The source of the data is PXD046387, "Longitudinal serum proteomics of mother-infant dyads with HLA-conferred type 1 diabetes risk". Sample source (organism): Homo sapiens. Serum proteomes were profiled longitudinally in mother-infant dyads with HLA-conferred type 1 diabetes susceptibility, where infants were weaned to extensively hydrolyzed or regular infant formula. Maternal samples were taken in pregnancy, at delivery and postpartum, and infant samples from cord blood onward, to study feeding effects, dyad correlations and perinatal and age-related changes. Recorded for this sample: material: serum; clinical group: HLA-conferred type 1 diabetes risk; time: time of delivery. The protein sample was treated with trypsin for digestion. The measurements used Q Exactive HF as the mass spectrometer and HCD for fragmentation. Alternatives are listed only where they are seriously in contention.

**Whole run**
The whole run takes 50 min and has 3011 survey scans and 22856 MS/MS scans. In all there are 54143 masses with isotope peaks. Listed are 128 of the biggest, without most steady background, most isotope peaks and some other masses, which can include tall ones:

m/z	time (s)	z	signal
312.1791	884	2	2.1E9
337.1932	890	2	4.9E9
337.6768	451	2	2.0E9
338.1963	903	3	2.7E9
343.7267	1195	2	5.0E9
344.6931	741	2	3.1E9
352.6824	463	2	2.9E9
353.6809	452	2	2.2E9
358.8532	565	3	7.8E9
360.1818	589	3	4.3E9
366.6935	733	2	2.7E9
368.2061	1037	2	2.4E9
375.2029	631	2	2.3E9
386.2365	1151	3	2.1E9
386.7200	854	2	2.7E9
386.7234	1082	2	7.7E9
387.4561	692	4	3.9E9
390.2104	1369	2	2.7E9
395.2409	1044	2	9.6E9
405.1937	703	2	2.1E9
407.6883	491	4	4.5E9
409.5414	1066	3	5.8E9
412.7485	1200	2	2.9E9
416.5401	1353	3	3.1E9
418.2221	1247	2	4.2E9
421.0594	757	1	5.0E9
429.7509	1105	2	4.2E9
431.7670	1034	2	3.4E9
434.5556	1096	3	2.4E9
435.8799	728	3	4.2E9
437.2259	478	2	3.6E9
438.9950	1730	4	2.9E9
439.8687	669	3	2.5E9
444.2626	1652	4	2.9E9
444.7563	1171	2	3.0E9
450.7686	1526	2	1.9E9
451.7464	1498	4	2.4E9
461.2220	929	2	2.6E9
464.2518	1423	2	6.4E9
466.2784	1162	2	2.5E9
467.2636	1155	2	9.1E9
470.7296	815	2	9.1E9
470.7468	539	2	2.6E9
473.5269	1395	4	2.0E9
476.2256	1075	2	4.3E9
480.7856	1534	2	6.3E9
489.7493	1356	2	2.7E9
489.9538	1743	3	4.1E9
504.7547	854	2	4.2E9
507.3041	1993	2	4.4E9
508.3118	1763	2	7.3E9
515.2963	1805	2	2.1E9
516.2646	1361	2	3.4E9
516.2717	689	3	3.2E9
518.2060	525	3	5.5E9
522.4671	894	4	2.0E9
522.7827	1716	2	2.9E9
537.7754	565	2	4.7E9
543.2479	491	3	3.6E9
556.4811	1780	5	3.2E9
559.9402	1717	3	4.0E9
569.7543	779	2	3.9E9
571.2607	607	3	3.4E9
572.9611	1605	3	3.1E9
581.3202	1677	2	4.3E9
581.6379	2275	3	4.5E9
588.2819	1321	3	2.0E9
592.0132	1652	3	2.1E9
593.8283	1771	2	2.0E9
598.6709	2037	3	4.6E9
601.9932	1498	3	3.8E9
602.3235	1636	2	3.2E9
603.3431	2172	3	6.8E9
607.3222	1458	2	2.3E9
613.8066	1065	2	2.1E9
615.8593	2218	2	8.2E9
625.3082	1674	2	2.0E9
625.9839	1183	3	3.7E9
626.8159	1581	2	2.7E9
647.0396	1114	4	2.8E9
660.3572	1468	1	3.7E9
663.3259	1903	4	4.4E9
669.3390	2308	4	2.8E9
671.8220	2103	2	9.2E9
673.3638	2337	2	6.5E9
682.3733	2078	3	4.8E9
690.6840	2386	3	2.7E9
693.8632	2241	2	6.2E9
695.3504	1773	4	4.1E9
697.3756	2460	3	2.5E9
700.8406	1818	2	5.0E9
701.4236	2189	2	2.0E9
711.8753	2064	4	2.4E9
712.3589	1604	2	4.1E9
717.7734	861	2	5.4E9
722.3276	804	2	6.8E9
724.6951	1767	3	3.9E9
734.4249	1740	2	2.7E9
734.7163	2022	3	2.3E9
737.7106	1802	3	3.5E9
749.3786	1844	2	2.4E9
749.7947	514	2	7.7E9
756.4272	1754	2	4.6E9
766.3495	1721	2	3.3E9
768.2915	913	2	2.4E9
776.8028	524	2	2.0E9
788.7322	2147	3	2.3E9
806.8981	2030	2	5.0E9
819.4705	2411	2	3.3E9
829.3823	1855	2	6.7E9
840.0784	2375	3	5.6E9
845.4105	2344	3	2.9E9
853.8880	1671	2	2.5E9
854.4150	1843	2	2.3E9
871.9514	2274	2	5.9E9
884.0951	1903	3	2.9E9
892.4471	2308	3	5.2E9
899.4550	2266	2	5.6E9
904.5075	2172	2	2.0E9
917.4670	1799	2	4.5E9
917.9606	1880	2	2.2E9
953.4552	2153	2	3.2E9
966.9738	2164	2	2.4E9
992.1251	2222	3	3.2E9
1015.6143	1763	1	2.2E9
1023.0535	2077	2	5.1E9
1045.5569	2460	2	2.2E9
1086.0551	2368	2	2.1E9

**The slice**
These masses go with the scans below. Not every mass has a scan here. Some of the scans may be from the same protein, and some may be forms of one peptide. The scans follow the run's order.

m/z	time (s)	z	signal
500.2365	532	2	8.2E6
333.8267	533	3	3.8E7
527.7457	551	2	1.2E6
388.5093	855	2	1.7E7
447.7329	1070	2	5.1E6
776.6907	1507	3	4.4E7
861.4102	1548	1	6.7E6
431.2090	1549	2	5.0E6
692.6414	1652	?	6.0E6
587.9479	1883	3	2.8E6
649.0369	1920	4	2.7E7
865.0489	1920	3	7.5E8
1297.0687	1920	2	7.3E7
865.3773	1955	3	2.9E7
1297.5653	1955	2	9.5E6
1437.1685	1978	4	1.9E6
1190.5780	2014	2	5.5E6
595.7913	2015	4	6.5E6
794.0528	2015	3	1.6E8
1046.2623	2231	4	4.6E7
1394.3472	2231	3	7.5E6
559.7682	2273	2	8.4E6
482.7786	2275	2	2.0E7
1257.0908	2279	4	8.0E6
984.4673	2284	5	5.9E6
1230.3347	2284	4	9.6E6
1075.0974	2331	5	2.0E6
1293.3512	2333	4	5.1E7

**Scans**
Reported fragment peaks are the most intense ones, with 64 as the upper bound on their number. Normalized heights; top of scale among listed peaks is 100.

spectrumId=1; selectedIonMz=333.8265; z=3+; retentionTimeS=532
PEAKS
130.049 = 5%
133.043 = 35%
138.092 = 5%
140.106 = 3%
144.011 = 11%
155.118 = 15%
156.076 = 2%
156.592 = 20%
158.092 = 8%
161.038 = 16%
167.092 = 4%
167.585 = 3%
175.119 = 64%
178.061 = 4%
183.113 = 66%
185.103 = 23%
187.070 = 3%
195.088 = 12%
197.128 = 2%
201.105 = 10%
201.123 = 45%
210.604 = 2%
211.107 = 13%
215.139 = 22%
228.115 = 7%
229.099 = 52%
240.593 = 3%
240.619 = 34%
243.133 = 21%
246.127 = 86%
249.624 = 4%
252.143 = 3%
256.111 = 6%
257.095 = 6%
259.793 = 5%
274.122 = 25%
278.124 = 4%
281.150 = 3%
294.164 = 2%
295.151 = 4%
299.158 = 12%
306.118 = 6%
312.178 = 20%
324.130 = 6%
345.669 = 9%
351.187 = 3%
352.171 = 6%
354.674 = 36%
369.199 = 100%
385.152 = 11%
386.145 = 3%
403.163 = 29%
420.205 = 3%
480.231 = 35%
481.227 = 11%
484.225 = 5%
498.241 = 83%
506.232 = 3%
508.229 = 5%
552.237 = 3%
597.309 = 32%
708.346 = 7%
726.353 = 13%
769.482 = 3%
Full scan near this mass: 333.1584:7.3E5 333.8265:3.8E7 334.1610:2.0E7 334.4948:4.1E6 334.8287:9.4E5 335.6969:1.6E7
Putative peptide: C(cam)LEVEGHR
Chance of being right: 0.99
Peak labels:
133.04: a1
156.59: y2^2
158.09: y1-NH3
167.09: internal GH-CO
175.12: y1
185.10: y3^2
187.07: internal EG
195.09: internal GH
215.14: internal LE-CO
240.62: y4-H2O^2
243.13: internal LE
246.13: a2
249.62: y4^2
256.11: b2-H2O
274.12: b2
295.15: y2-NH3
299.16: y5^2
306.12: internal EGH-H2O
312.18: y2
324.13: internal EGH
351.19: y3-H2O
352.17: y3-NH3
354.67: y6-H2O^2
369.20: y3
385.15: b3-H2O
403.16: b3
480.23: y4-H2O
484.23: b4-H2O
498.24: y4
597.31: y5
708.35: y6-H2O
726.35: y6

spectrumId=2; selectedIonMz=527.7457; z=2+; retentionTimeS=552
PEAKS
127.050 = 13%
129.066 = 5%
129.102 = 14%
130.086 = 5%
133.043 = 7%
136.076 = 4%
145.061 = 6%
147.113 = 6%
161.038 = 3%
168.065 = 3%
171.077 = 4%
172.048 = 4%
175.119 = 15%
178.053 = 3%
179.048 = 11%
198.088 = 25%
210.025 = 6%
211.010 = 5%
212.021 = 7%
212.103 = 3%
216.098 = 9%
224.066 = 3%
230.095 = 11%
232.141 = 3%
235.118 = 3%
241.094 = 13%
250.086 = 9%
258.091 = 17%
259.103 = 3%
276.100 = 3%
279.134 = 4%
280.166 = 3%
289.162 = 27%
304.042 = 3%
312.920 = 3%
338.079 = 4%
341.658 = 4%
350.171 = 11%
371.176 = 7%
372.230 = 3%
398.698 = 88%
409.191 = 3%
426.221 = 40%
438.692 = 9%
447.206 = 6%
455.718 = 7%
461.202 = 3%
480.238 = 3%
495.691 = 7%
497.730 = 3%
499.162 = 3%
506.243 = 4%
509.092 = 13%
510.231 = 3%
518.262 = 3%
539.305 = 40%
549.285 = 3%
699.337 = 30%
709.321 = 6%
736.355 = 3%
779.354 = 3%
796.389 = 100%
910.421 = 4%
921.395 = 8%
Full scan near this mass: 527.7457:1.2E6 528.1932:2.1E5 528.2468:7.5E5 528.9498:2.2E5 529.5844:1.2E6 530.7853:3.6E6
Putative peptide: (carb)-TNPC(cam)LHGGR
Chance of being right: 0.90
Peak labels:
133.04: C(cam) immonium
145.06: b1
175.12: y1
212.10: internal NP
230.10: internal PC(cam)-CO
232.14: y2
241.09: b2-H2O
258.09: internal PC(cam)
259.10: b2
289.16: y3
341.66: y6-NH3^2
350.17: y6^2
371.18: internal PC(cam)L
398.70: y7^2
409.19: y4-NH3
426.22: y4
447.21: y8-NH3^2
455.72: y8^2
499.16: b4-NH3
539.31: y5
699.34: y6
779.35: y7-NH3
796.39: y7

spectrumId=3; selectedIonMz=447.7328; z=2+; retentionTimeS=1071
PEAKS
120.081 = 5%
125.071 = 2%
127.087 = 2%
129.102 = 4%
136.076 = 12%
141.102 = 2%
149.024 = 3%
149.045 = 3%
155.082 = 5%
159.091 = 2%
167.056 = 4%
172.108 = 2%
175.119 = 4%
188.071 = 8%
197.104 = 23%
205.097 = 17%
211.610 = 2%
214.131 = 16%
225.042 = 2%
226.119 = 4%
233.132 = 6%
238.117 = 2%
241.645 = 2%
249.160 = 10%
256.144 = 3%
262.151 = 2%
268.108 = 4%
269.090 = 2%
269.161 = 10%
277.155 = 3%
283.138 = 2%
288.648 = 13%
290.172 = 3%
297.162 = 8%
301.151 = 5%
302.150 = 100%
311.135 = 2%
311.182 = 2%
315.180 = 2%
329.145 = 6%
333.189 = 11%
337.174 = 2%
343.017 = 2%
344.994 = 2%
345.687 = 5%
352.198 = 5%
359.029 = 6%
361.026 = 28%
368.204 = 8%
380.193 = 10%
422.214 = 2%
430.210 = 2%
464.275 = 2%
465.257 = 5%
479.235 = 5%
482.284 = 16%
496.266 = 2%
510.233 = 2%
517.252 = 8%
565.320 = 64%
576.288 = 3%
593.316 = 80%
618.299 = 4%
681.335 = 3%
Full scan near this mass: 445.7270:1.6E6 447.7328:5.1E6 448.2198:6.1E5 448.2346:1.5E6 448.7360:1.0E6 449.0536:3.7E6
Putative peptide: GRPGPQPW
Chance of being right: 0.98
Peak labels:
127.09: internal PG-CO
155.08: internal PG
159.09: W immonium
197.10: b2-NH3
205.10: y1
214.13: b2
226.12: internal PQ
233.13: b5^2
283.14: internal GPQ
288.65: b6-NH3^2
297.16: b6^2
302.15: y2
311.18: b3
337.17: b7-NH3^2
345.69: b7^2
368.20: b4
380.19: internal PGPQ
430.21: y3
465.26: b5
510.23: y4-NH3
565.32: a6
576.29: b6-NH3
593.32: b6
681.34: y6

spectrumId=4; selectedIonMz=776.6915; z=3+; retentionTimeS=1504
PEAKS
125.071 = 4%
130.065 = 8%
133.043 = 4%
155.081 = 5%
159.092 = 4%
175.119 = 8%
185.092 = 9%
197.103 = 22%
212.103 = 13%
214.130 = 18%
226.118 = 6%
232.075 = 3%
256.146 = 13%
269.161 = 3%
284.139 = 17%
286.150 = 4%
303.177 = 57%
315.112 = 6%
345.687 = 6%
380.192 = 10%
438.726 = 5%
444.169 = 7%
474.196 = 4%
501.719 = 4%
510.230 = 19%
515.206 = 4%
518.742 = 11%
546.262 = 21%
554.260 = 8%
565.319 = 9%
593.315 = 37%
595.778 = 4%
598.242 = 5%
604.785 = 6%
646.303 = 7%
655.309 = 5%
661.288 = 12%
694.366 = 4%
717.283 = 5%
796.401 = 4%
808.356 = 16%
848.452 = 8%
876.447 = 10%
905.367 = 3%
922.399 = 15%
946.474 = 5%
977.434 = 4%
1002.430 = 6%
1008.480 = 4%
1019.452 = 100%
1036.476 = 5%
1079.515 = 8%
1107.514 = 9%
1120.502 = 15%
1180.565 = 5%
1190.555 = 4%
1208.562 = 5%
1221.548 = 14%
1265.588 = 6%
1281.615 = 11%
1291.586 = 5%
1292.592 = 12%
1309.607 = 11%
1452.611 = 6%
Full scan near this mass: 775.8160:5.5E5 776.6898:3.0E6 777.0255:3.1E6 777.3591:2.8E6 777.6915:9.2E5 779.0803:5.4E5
Compared with scan 3, the neutral mass is about 1433.60 Da heavier. Recurring here: scan 3's b2, b6 and b7^2.
Putative peptide: GRPGPQPWC(cam)ATTPNFDQDQR
Chance of being right: 0.99
Peak labels:
133.04: C(cam) immonium
155.08: internal PG
159.09: W immonium
175.12: y1
197.10: b2-NH3
212.10: internal PN
214.13: b2
226.12: internal PQ
232.08: internal C(cam)A
256.15: internal PW-CO
284.14: internal PW
286.15: y2-NH3
303.18: y2
345.69: b7^2
380.19: internal PGPQ
438.73: b8^2
444.17: internal PWC(cam)
474.20: internal PNFD
501.72: y8-NH3^2
510.23: y8^2
515.21: internal PWC(cam)A
518.74: b9^2
546.26: y4
554.26: b10^2
565.32: a6
593.32: b6
595.78: b11-H2O^2
604.79: b11^2
646.30: b12-H2O^2
655.31: b12^2
661.29: y5
717.28: internal PNFDQD
808.36: y6
848.45: a8
876.45: b8
905.37: y7-NH3
922.40: y7
1002.43: y8-NH3
1008.48: a9
1019.45: y8
1036.48: b9
1079.52: a10
1107.51: b10
1120.50: y9
1180.57: a11
1190.56: b11-H2O
1208.56: b11
1221.55: y10
1281.62: a12
1292.59: y11
1309.61: b12
1452.61: y12

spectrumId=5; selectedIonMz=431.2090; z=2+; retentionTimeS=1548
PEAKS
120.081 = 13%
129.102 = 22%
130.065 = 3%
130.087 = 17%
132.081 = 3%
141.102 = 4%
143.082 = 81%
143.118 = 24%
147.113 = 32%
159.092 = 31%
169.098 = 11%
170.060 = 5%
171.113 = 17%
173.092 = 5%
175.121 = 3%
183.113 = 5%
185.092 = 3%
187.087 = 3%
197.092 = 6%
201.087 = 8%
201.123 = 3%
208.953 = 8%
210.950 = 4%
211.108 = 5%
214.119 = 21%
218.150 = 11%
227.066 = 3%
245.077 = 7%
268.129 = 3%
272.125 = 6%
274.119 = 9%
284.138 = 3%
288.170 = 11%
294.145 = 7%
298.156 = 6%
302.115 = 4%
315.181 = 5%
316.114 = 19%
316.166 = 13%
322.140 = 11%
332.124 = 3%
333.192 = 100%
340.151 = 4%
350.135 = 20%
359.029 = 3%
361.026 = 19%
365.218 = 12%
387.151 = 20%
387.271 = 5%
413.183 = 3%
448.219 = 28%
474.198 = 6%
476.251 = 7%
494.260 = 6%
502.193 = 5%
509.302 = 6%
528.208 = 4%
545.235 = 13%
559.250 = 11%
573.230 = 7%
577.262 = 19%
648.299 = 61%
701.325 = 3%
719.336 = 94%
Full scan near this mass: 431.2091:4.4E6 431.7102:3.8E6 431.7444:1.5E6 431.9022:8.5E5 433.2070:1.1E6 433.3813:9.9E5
Putative peptide: (carb)-VAAEDWK
Chance of being right: 0.85
Alternatives: anything else 0.15
Peak labels:
129.10: y1-H2O
130.09: y1-NH3
143.08: b1
147.11: y1
159.09: W immonium
173.09: internal AE-CO
201.09: internal AE
214.12: b2
227.07: internal ED-H2O
245.08: internal ED
272.13: internal AAE
274.12: internal DW-CO
302.12: internal DW
315.18: y2-H2O
316.11: internal AED
316.17: y2-NH3
333.19: y2
387.15: internal AAED
448.22: y3
502.19: internal AEDW
559.25: y4-H2O
577.26: y4
648.30: y5
701.33: y6-H2O
719.34: y6

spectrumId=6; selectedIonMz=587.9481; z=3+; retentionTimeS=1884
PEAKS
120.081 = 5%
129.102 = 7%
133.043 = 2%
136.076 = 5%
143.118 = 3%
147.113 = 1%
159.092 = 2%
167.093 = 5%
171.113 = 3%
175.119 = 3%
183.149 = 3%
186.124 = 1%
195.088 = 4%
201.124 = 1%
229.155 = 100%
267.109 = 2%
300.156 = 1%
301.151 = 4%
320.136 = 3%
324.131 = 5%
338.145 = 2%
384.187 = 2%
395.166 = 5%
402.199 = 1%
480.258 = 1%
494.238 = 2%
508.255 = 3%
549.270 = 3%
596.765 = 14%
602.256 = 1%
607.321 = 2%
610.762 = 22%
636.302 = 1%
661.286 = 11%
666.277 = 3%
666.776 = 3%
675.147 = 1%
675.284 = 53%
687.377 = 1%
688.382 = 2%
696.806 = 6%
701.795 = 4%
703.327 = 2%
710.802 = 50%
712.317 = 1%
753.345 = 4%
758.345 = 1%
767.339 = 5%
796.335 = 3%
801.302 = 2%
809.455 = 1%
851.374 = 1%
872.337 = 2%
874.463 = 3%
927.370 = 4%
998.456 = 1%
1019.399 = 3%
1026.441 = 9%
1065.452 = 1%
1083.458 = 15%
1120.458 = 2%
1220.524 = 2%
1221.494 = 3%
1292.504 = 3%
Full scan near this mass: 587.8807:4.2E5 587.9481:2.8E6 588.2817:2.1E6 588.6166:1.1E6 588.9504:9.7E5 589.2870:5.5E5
Putative peptide: KGDTFSC(cam)MVGHEALPL
Chance of being right: 0.99
Peak labels:
120.08: F immonium
133.04: C(cam) immonium
167.09: internal GH-CO
186.12: b2
195.09: internal GH
229.16: y2
267.11: internal HE
301.15: b3
320.14: internal HEA-H2O
324.13: internal GHE
338.15: internal HEA
384.19: b4-H2O
395.17: internal GHEA
402.20: b4
549.27: b5
602.26: b11-NH3^2
610.76: b11^2
636.30: b6
666.28: b12-H2O^2
666.78: b12-NH3^2
675.28: b12^2
701.80: b13-H2O^2
710.80: b13^2
758.35: b14-H2O^2
767.34: b14^2
796.34: b7
927.37: b8
1026.44: b9
1065.45: b10-H2O
1083.46: b10
1220.52: b11

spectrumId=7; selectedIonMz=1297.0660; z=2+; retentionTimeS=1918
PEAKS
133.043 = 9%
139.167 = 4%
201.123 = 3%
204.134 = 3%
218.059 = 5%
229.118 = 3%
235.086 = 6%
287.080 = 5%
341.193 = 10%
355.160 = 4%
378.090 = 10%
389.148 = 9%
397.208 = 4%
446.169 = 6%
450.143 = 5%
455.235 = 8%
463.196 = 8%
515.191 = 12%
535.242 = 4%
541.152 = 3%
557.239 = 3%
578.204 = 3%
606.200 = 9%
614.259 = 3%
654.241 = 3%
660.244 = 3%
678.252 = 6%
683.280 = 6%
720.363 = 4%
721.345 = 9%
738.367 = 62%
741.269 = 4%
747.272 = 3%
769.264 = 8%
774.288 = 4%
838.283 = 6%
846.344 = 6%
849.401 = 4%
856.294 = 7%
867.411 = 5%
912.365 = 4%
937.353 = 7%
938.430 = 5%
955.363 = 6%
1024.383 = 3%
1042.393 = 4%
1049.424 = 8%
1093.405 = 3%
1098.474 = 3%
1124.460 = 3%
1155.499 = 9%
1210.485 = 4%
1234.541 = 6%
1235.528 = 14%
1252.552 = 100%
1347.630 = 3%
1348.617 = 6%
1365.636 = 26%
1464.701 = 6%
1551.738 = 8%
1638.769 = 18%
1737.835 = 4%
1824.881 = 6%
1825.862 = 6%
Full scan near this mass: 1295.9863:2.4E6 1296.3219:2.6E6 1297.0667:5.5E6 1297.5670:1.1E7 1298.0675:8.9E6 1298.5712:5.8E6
Putative peptide: DLC(cam)GC(cam)YSVSSVLPGC(cam)AEPWNHGK
Chance of being right: 0.99
Peak labels:
133.04: C(cam) immonium
201.12: a2
204.13: y2
218.06: internal C(cam)G
229.12: b2
341.19: y3
378.09: internal C(cam)GC(cam)
389.15: b3
446.17: b4
455.24: y4
515.19: internal PGC(cam)AE
535.24: internal PWNH
541.15: internal C(cam)GC(cam)Y
578.20: a5
606.20: b5
721.35: y6-NH3
738.37: y6
741.27: a6
769.26: b6
838.28: b7-H2O
849.40: y7-H2O
856.29: b7
867.41: y7
937.35: b8-H2O
955.36: b8
1024.38: b9-H2O
1042.39: b9
1098.47: y9
1155.50: y10
1210.49: b11-H2O
1234.54: y11-H2O
1235.53: y11-NH3
1252.55: y11
1347.63: y12-H2O
1348.62: y12-NH3
1365.64: y12
1464.70: y13
1551.74: y14
1638.77: y15
1737.84: y16
1824.88: y17

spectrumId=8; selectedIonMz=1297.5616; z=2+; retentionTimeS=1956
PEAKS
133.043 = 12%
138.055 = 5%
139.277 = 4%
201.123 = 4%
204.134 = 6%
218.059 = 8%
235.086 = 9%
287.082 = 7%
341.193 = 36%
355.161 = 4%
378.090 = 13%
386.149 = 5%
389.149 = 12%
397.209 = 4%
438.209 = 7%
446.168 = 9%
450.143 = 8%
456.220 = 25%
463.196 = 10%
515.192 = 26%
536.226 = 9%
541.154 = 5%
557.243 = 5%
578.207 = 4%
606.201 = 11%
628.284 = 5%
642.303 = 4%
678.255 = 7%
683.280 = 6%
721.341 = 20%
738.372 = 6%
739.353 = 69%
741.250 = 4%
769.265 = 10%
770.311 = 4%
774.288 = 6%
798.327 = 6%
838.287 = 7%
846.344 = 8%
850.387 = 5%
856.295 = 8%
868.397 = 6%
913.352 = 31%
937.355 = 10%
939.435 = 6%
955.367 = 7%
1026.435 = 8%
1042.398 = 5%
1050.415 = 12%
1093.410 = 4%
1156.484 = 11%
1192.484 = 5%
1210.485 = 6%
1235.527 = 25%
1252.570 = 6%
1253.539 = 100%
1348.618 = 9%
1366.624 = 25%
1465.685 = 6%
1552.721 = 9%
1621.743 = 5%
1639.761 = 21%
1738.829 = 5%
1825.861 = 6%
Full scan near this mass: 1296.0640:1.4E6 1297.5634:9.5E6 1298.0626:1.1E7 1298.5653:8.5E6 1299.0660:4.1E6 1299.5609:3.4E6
Relative to scan 7, the neutral mass is about 0.99 Da heavier. Recurring here: scan 7's b4, b5, b6, b7, b8, b9, y2 and y3. Moved by the same mass: scan 7's y4 to 456.22, y6 to 739.35, y7 to 868.40, y10 to 1156.48, y11 to 1253.54.
Putative peptide: DLC(cam)GC(cam)YSVSSVLPGC(cam)AEPWN(deam)HGK
Chance of being right: 0.99
Peak labels:
133.04: C(cam) immonium
201.12: a2
204.13: y2
218.06: internal C(cam)G
341.19: y3
378.09: internal C(cam)GC(cam)
386.15: internal PGC(cam)A
389.15: b3
438.21: y4-H2O
446.17: b4
456.22: y4
515.19: internal PGC(cam)AE
536.23: internal PWN(deam)H
541.15: internal C(cam)GC(cam)Y
578.21: a5
606.20: b5
642.30: y5
739.35: y6
769.27: b6
838.29: b7-H2O
850.39: y7-H2O
856.30: b7
868.40: y7
937.36: b8-H2O
939.44: y8
955.37: b8
1042.40: b9
1156.48: y10
1210.49: b11-H2O
1235.53: y11-H2O
1253.54: y11
1348.62: y12-H2O
1366.62: y12
1465.69: y13
1552.72: y14
1621.74: y15-H2O
1639.76: y15
1738.83: y16
1825.86: y17

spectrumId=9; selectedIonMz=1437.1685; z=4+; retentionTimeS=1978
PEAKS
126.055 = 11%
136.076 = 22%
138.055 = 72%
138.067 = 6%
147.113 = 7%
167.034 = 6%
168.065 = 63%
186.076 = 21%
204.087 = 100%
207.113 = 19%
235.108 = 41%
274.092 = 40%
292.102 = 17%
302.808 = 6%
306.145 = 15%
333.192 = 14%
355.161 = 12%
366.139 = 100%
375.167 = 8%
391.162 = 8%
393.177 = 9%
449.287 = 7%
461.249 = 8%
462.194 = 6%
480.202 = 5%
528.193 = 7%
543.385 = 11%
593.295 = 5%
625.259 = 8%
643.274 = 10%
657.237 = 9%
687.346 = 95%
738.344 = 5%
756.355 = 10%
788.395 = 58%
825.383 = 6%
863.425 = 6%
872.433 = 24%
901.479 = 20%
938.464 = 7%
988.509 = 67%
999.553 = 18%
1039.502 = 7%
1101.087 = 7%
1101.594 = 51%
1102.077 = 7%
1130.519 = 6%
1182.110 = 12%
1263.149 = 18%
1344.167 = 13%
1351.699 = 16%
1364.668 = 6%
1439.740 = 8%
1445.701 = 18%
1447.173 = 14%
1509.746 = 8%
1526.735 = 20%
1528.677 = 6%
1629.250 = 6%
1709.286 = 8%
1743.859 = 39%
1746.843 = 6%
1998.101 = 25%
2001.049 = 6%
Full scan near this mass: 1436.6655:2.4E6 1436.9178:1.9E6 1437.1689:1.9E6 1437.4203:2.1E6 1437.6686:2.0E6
Putative peptide: no peptide assigned

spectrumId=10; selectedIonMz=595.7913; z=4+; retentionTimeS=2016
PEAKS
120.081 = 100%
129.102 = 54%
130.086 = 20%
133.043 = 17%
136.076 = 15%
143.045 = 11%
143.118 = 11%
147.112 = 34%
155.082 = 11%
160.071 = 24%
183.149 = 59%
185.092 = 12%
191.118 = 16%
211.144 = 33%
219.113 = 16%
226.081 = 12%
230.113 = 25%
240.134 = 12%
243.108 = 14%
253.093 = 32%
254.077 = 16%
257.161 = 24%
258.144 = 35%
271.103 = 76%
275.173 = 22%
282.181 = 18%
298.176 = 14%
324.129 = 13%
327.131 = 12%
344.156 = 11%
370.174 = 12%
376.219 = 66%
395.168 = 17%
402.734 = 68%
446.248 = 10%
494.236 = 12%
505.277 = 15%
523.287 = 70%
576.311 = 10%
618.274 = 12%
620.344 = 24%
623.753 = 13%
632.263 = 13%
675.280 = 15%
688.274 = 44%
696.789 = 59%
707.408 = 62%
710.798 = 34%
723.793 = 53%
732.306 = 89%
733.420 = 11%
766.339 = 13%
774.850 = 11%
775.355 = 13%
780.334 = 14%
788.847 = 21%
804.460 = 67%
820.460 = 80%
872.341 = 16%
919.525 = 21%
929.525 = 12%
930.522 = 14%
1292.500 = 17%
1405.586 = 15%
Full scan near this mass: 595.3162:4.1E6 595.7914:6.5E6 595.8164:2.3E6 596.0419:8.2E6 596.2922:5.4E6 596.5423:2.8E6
Putative peptide: (carb)-KGDTFSC(cam)MVGHEALPLAFTQK
Chance of being right: 0.85
Alternatives: anything else 0.15
Peak labels:
120.08: F immonium
129.10: y1-H2O
130.09: y1-NH3
133.04: C(cam) immonium
147.11: y1
183.15: internal LP-CO
191.12: internal AF-CO
211.14: internal LP
219.11: internal AF
230.11: internal TQ
257.16: y2-H2O
258.14: y2-NH3
275.17: y2
282.18: internal ALP
324.13: internal GHE
327.13: b3-NH3
344.16: b3
376.22: y3
395.17: internal GHEA
402.73: y7^2
505.28: y4-H2O
523.29: y4
576.31: y5-H2O
623.75: b11-NH3^2
632.26: b11^2
688.27: b12-NH3^2
696.79: b12^2
707.41: y6
723.79: b13-NH3^2
732.31: b13^2
780.33: b14-NH3^2
788.85: b14^2
804.46: y7

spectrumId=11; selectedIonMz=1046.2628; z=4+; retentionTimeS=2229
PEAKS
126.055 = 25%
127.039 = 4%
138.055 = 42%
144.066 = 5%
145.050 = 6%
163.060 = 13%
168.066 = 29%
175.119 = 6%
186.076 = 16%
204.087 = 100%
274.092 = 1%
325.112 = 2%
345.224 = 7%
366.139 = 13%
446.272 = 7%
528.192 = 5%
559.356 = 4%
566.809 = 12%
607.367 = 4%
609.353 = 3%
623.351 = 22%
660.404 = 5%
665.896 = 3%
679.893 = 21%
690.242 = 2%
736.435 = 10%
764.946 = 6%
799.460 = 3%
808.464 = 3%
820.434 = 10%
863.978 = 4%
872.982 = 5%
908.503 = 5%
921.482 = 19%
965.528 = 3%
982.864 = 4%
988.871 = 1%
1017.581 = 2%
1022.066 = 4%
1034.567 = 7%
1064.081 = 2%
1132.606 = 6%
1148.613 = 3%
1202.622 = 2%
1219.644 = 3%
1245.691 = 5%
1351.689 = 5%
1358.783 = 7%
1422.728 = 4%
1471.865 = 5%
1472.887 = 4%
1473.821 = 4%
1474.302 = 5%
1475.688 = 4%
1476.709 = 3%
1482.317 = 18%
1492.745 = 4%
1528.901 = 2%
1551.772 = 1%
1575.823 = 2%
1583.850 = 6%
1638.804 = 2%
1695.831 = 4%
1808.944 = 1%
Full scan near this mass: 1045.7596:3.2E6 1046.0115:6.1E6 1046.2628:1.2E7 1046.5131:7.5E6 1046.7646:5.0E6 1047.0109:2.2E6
Putative peptide: none found

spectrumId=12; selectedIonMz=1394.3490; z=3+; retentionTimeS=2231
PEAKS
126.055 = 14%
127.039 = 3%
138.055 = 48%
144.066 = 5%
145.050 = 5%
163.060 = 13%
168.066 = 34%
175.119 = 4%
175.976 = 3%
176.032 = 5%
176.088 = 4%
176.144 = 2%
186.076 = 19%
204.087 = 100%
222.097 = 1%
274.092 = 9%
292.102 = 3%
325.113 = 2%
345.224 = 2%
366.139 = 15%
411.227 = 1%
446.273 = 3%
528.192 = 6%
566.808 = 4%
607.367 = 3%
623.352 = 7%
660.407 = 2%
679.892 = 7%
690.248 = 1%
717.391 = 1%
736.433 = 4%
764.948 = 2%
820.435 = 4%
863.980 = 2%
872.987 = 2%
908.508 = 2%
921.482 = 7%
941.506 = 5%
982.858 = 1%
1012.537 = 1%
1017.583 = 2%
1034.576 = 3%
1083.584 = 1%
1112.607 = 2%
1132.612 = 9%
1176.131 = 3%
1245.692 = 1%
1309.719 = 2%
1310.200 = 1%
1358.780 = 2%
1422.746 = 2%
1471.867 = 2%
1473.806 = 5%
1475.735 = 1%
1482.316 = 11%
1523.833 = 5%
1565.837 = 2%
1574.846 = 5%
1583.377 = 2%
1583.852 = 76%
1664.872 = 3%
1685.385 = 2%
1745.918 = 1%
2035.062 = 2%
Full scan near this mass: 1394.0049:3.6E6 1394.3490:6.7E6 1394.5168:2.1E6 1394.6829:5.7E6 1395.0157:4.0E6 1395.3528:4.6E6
Putative peptide: LSLHRPALEDLLLGSEANLTC(cam)TLTGLR plus an N-glycan near 1216 Da; its composition is open, taking the precursor as the M+1 isotope peak
Chance of being right: 0.90
Peak labels:
138.06: HexNAc fragment oxonium
144.07: HexNAc fragment oxonium
168.07: HexNAc-2H2O oxonium
175.12: y1
186.08: HexNAc-H2O oxonium
204.09: HexNAc oxonium
345.22: y3
366.14: HexHexNAc oxonium
411.23: internal PALE
446.27: y4
528.19: Hex2HexNAc oxonium
566.81: b10^2
607.37: b5
623.35: b11^2
660.41: y6
679.89: b12^2
736.43: b13^2
764.95: b14^2
820.44: y7
863.98: b16-H2O^2
872.99: b16^2
908.51: b17^2
921.48: y8
1017.58: b9
1034.58: y9
1132.61: b10
1245.69: b11
1310.20: b24^2
1358.78: b12
1471.87: b13
1475.74: y14-NH3
1482.32: Y0^2
1583.85: Y1^2
1685.39: Y2^2

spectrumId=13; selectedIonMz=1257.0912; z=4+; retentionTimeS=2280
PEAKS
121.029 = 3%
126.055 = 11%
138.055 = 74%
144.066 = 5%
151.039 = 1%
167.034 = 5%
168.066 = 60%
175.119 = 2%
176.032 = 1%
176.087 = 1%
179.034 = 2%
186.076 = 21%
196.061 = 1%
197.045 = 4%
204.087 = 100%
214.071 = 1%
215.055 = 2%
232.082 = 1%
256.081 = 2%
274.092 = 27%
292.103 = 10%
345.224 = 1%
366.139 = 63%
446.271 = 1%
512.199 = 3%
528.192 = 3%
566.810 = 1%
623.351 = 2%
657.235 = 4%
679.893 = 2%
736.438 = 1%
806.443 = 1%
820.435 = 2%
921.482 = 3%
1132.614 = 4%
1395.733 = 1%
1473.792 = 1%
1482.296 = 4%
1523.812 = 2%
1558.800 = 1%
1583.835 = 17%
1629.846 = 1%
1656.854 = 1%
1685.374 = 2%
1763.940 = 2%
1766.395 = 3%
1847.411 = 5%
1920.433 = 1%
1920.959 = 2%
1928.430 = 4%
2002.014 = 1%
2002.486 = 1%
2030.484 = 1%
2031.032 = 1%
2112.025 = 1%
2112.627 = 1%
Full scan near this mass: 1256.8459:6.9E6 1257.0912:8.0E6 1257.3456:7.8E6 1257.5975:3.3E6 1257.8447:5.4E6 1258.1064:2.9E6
Putative peptide: LSLHRPALEDLLLGSEAN(HexNAc4Hex5Fuc1NeuAc1)LTC(cam)TLTGLR as its M+2 isotope
Chance of being right: 0.90
Peak labels:
138.06: HexNAc fragment oxonium
144.07: HexNAc fragment oxonium
168.07: HexNAc-2H2O oxonium
175.12: y1
186.08: HexNAc-H2O oxonium
204.09: HexNAc oxonium
274.09: NeuAc-H2O oxonium
292.10: NeuAc oxonium
345.22: y3
366.14: HexHexNAc oxonium
446.27: y4
512.20: HexHexNAcFuc oxonium
528.19: Hex2HexNAc oxonium
566.81: b10^2
623.35: b11^2
657.24: HexHexNAcNeuAc oxonium
679.89: b12^2
736.44: b13^2
820.44: y7
921.48: y8
1132.61: b10
1482.30: Y0^2
1583.84: Y1^2
1685.37: Y2^2
1766.40: Y3^2

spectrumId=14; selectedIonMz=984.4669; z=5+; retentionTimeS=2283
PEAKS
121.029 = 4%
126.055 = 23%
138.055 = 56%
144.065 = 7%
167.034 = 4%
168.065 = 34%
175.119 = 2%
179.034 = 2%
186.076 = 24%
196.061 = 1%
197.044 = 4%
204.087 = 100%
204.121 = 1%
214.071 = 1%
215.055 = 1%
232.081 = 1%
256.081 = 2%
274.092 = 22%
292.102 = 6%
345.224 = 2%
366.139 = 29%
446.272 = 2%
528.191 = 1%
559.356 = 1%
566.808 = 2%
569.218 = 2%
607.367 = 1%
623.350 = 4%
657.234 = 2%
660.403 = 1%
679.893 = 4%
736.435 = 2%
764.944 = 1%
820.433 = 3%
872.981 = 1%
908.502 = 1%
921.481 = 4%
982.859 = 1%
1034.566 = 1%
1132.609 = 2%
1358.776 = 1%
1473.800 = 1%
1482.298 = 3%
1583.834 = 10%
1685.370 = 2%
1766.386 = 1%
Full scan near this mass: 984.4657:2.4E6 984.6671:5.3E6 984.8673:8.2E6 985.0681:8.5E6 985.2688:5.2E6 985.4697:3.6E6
Putative peptide: LSLHRPALEDLLLGSEAN(HexNAc5Hex4NeuAc1)LTC(cam)TLTGLR
Chance of being right: 0.90
Peak labels:
138.06: HexNAc fragment oxonium
144.07: HexNAc fragment oxonium
168.07: HexNAc-2H2O oxonium
175.12: y1
186.08: HexNAc-H2O oxonium
204.09: HexNAc oxonium
274.09: NeuAc-H2O oxonium
292.10: NeuAc oxonium
345.22: y3
366.14: HexHexNAc oxonium
446.27: y4
528.19: Hex2HexNAc oxonium
559.36: y5
566.81: b10^2
607.37: b5
623.35: b11^2
657.23: HexHexNAcNeuAc oxonium
660.40: y6
679.89: b12^2
736.44: b13^2
764.94: b14^2
820.43: y7
872.98: b16^2
908.50: b17^2
921.48: y8
1034.57: y9
1132.61: b10
1358.78: b12
1482.30: Y0^2
1583.83: Y1^2
1685.37: Y2^2

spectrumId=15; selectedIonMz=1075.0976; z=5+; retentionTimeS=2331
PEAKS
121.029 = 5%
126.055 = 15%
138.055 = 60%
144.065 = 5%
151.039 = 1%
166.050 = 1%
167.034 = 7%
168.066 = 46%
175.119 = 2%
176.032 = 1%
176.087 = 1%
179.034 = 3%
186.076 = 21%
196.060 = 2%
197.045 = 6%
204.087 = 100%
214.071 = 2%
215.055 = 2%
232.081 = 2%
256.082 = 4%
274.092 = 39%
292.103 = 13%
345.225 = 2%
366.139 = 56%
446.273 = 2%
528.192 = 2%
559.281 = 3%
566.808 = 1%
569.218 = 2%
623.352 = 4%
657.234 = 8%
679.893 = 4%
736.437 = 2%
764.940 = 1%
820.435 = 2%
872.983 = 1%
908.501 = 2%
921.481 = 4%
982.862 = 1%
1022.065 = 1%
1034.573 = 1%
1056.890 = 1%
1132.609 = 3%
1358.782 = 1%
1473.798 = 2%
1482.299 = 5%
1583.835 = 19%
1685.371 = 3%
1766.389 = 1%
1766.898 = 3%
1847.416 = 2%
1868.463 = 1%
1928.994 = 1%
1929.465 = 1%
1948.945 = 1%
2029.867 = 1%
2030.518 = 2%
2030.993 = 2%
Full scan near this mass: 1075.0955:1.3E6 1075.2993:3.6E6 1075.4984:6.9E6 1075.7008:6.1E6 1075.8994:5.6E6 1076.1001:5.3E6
Putative peptide: LSLHRPALEDLLLGSEAN(HexNAc5Hex5NeuAc2)LTC(cam)TLTGLR
Chance of being right: 0.90
Peak labels:
138.06: HexNAc fragment oxonium
144.07: HexNAc fragment oxonium
168.07: HexNAc-2H2O oxonium
175.12: y1
186.08: HexNAc-H2O oxonium
204.09: HexNAc oxonium
274.09: NeuAc-H2O oxonium
292.10: NeuAc oxonium
345.23: y3
366.14: HexHexNAc oxonium
446.27: y4
528.19: Hex2HexNAc oxonium
566.81: b10^2
623.35: b11^2
657.23: HexHexNAcNeuAc oxonium
679.89: b12^2
736.44: b13^2
764.94: b14^2
820.44: y7
872.98: b16^2
908.50: b17^2
921.48: y8
1022.07: b19^2
1034.57: y9
1132.61: b10
1358.78: b12
1482.30: Y0^2
1583.84: Y1^2
1685.37: Y2^2

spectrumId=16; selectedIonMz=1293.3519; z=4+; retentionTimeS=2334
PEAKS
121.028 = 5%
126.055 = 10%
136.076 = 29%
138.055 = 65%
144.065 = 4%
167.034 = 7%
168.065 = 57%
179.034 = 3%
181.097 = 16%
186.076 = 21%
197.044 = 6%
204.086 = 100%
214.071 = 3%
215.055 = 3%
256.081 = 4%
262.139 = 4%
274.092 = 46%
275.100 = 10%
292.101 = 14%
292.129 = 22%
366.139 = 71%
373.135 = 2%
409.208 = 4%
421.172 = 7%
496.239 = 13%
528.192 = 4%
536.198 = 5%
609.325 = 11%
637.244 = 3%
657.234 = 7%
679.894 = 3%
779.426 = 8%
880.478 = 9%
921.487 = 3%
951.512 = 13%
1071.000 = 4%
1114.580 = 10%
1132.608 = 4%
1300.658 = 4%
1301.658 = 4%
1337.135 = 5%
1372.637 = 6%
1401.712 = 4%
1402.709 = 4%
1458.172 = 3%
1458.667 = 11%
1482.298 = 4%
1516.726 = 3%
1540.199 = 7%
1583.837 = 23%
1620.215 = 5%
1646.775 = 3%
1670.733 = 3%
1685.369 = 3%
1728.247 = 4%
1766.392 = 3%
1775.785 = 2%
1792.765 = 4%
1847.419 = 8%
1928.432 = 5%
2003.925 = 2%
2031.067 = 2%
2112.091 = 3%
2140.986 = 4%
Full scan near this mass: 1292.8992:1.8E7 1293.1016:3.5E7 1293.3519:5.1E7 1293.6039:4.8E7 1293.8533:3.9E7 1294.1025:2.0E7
Putative peptide: unassigned

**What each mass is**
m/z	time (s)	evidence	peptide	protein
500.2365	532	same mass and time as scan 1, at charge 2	C(cam)LEVEGHR	F12
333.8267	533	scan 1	C(cam)LEVEGHR	F12
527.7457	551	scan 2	(carb)-TNPC(cam)LHGGR	F12
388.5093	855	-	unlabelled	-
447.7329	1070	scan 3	GRPGPQPW	F12
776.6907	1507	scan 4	GRPGPQPWC(cam)ATTPNFDQDQR	F12
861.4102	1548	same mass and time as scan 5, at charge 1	(carb)-VAAEDWK	IGHA1 (or a close relative)
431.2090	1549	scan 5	(carb)-VAAEDWK	IGHA1 (or a close relative)
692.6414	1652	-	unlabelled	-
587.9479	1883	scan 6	KGDTFSC(cam)MVGHEALPL	IGHA1
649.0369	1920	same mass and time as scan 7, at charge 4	DLC(cam)GC(cam)YSVSSVLPGC(cam)AEPWNHGK	IGHA1
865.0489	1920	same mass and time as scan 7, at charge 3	DLC(cam)GC(cam)YSVSSVLPGC(cam)AEPWNHGK	IGHA1
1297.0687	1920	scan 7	DLC(cam)GC(cam)YSVSSVLPGC(cam)AEPWNHGK	IGHA1
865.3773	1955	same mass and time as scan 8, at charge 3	DLC(cam)GC(cam)YSVSSVLPGC(cam)AEPWN(deam)HGK	IGHA1
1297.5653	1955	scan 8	DLC(cam)GC(cam)YSVSSVLPGC(cam)AEPWN(deam)HGK	IGHA1
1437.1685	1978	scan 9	unlabelled	-
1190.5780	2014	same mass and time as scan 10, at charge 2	(carb)-KGDTFSC(cam)MVGHEALPLAFTQK	IGHA1
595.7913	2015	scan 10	(carb)-KGDTFSC(cam)MVGHEALPLAFTQK	IGHA1
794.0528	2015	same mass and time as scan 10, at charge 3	(carb)-KGDTFSC(cam)MVGHEALPLAFTQK	IGHA1
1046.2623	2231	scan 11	unlabelled	-
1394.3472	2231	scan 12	LSLHRPALEDLLLGSEANLTC(cam)TLTGLR plus an N-glycan near 1216 Da; its composition is open, taking the precursor as the M+1 isotope peak	IGHA1 (or a close relative)
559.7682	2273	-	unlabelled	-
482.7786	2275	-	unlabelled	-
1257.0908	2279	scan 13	LSLHRPALEDLLLGSEAN(HexNAc4Hex5Fuc1NeuAc1)LTC(cam)TLTGLR as its M+2 isotope	IGHA1 (or a close relative)
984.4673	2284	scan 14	LSLHRPALEDLLLGSEAN(HexNAc5Hex4NeuAc1)LTC(cam)TLTGLR	IGHA1 (or a close relative)
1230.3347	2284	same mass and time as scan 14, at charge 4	LSLHRPALEDLLLGSEAN(HexNAc5Hex4NeuAc1)LTC(cam)TLTGLR	IGHA1 (or a close relative)
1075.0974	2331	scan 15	LSLHRPALEDLLLGSEAN(HexNAc5Hex5NeuAc2)LTC(cam)TLTGLR	IGHA1 (or a close relative)
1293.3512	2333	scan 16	unlabelled	-

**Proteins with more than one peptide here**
- Scans 1, 2, 3 and 4: 4 peptides of Coagulation factor XII (F12, P00748). These scans cover residues 65-84 and 180-196 of its 615 residues.
- Scans 5, 6, 7, 8, 10, 12, 13, 14 and 15: 5 peptides of Immunoglobulin heavy constant alpha 1 (IGHA1, P01876). These scans cover residues 127-153, 178-200 and 300-327 of its 398 residues. 2 of the peptides could also come from a close relative.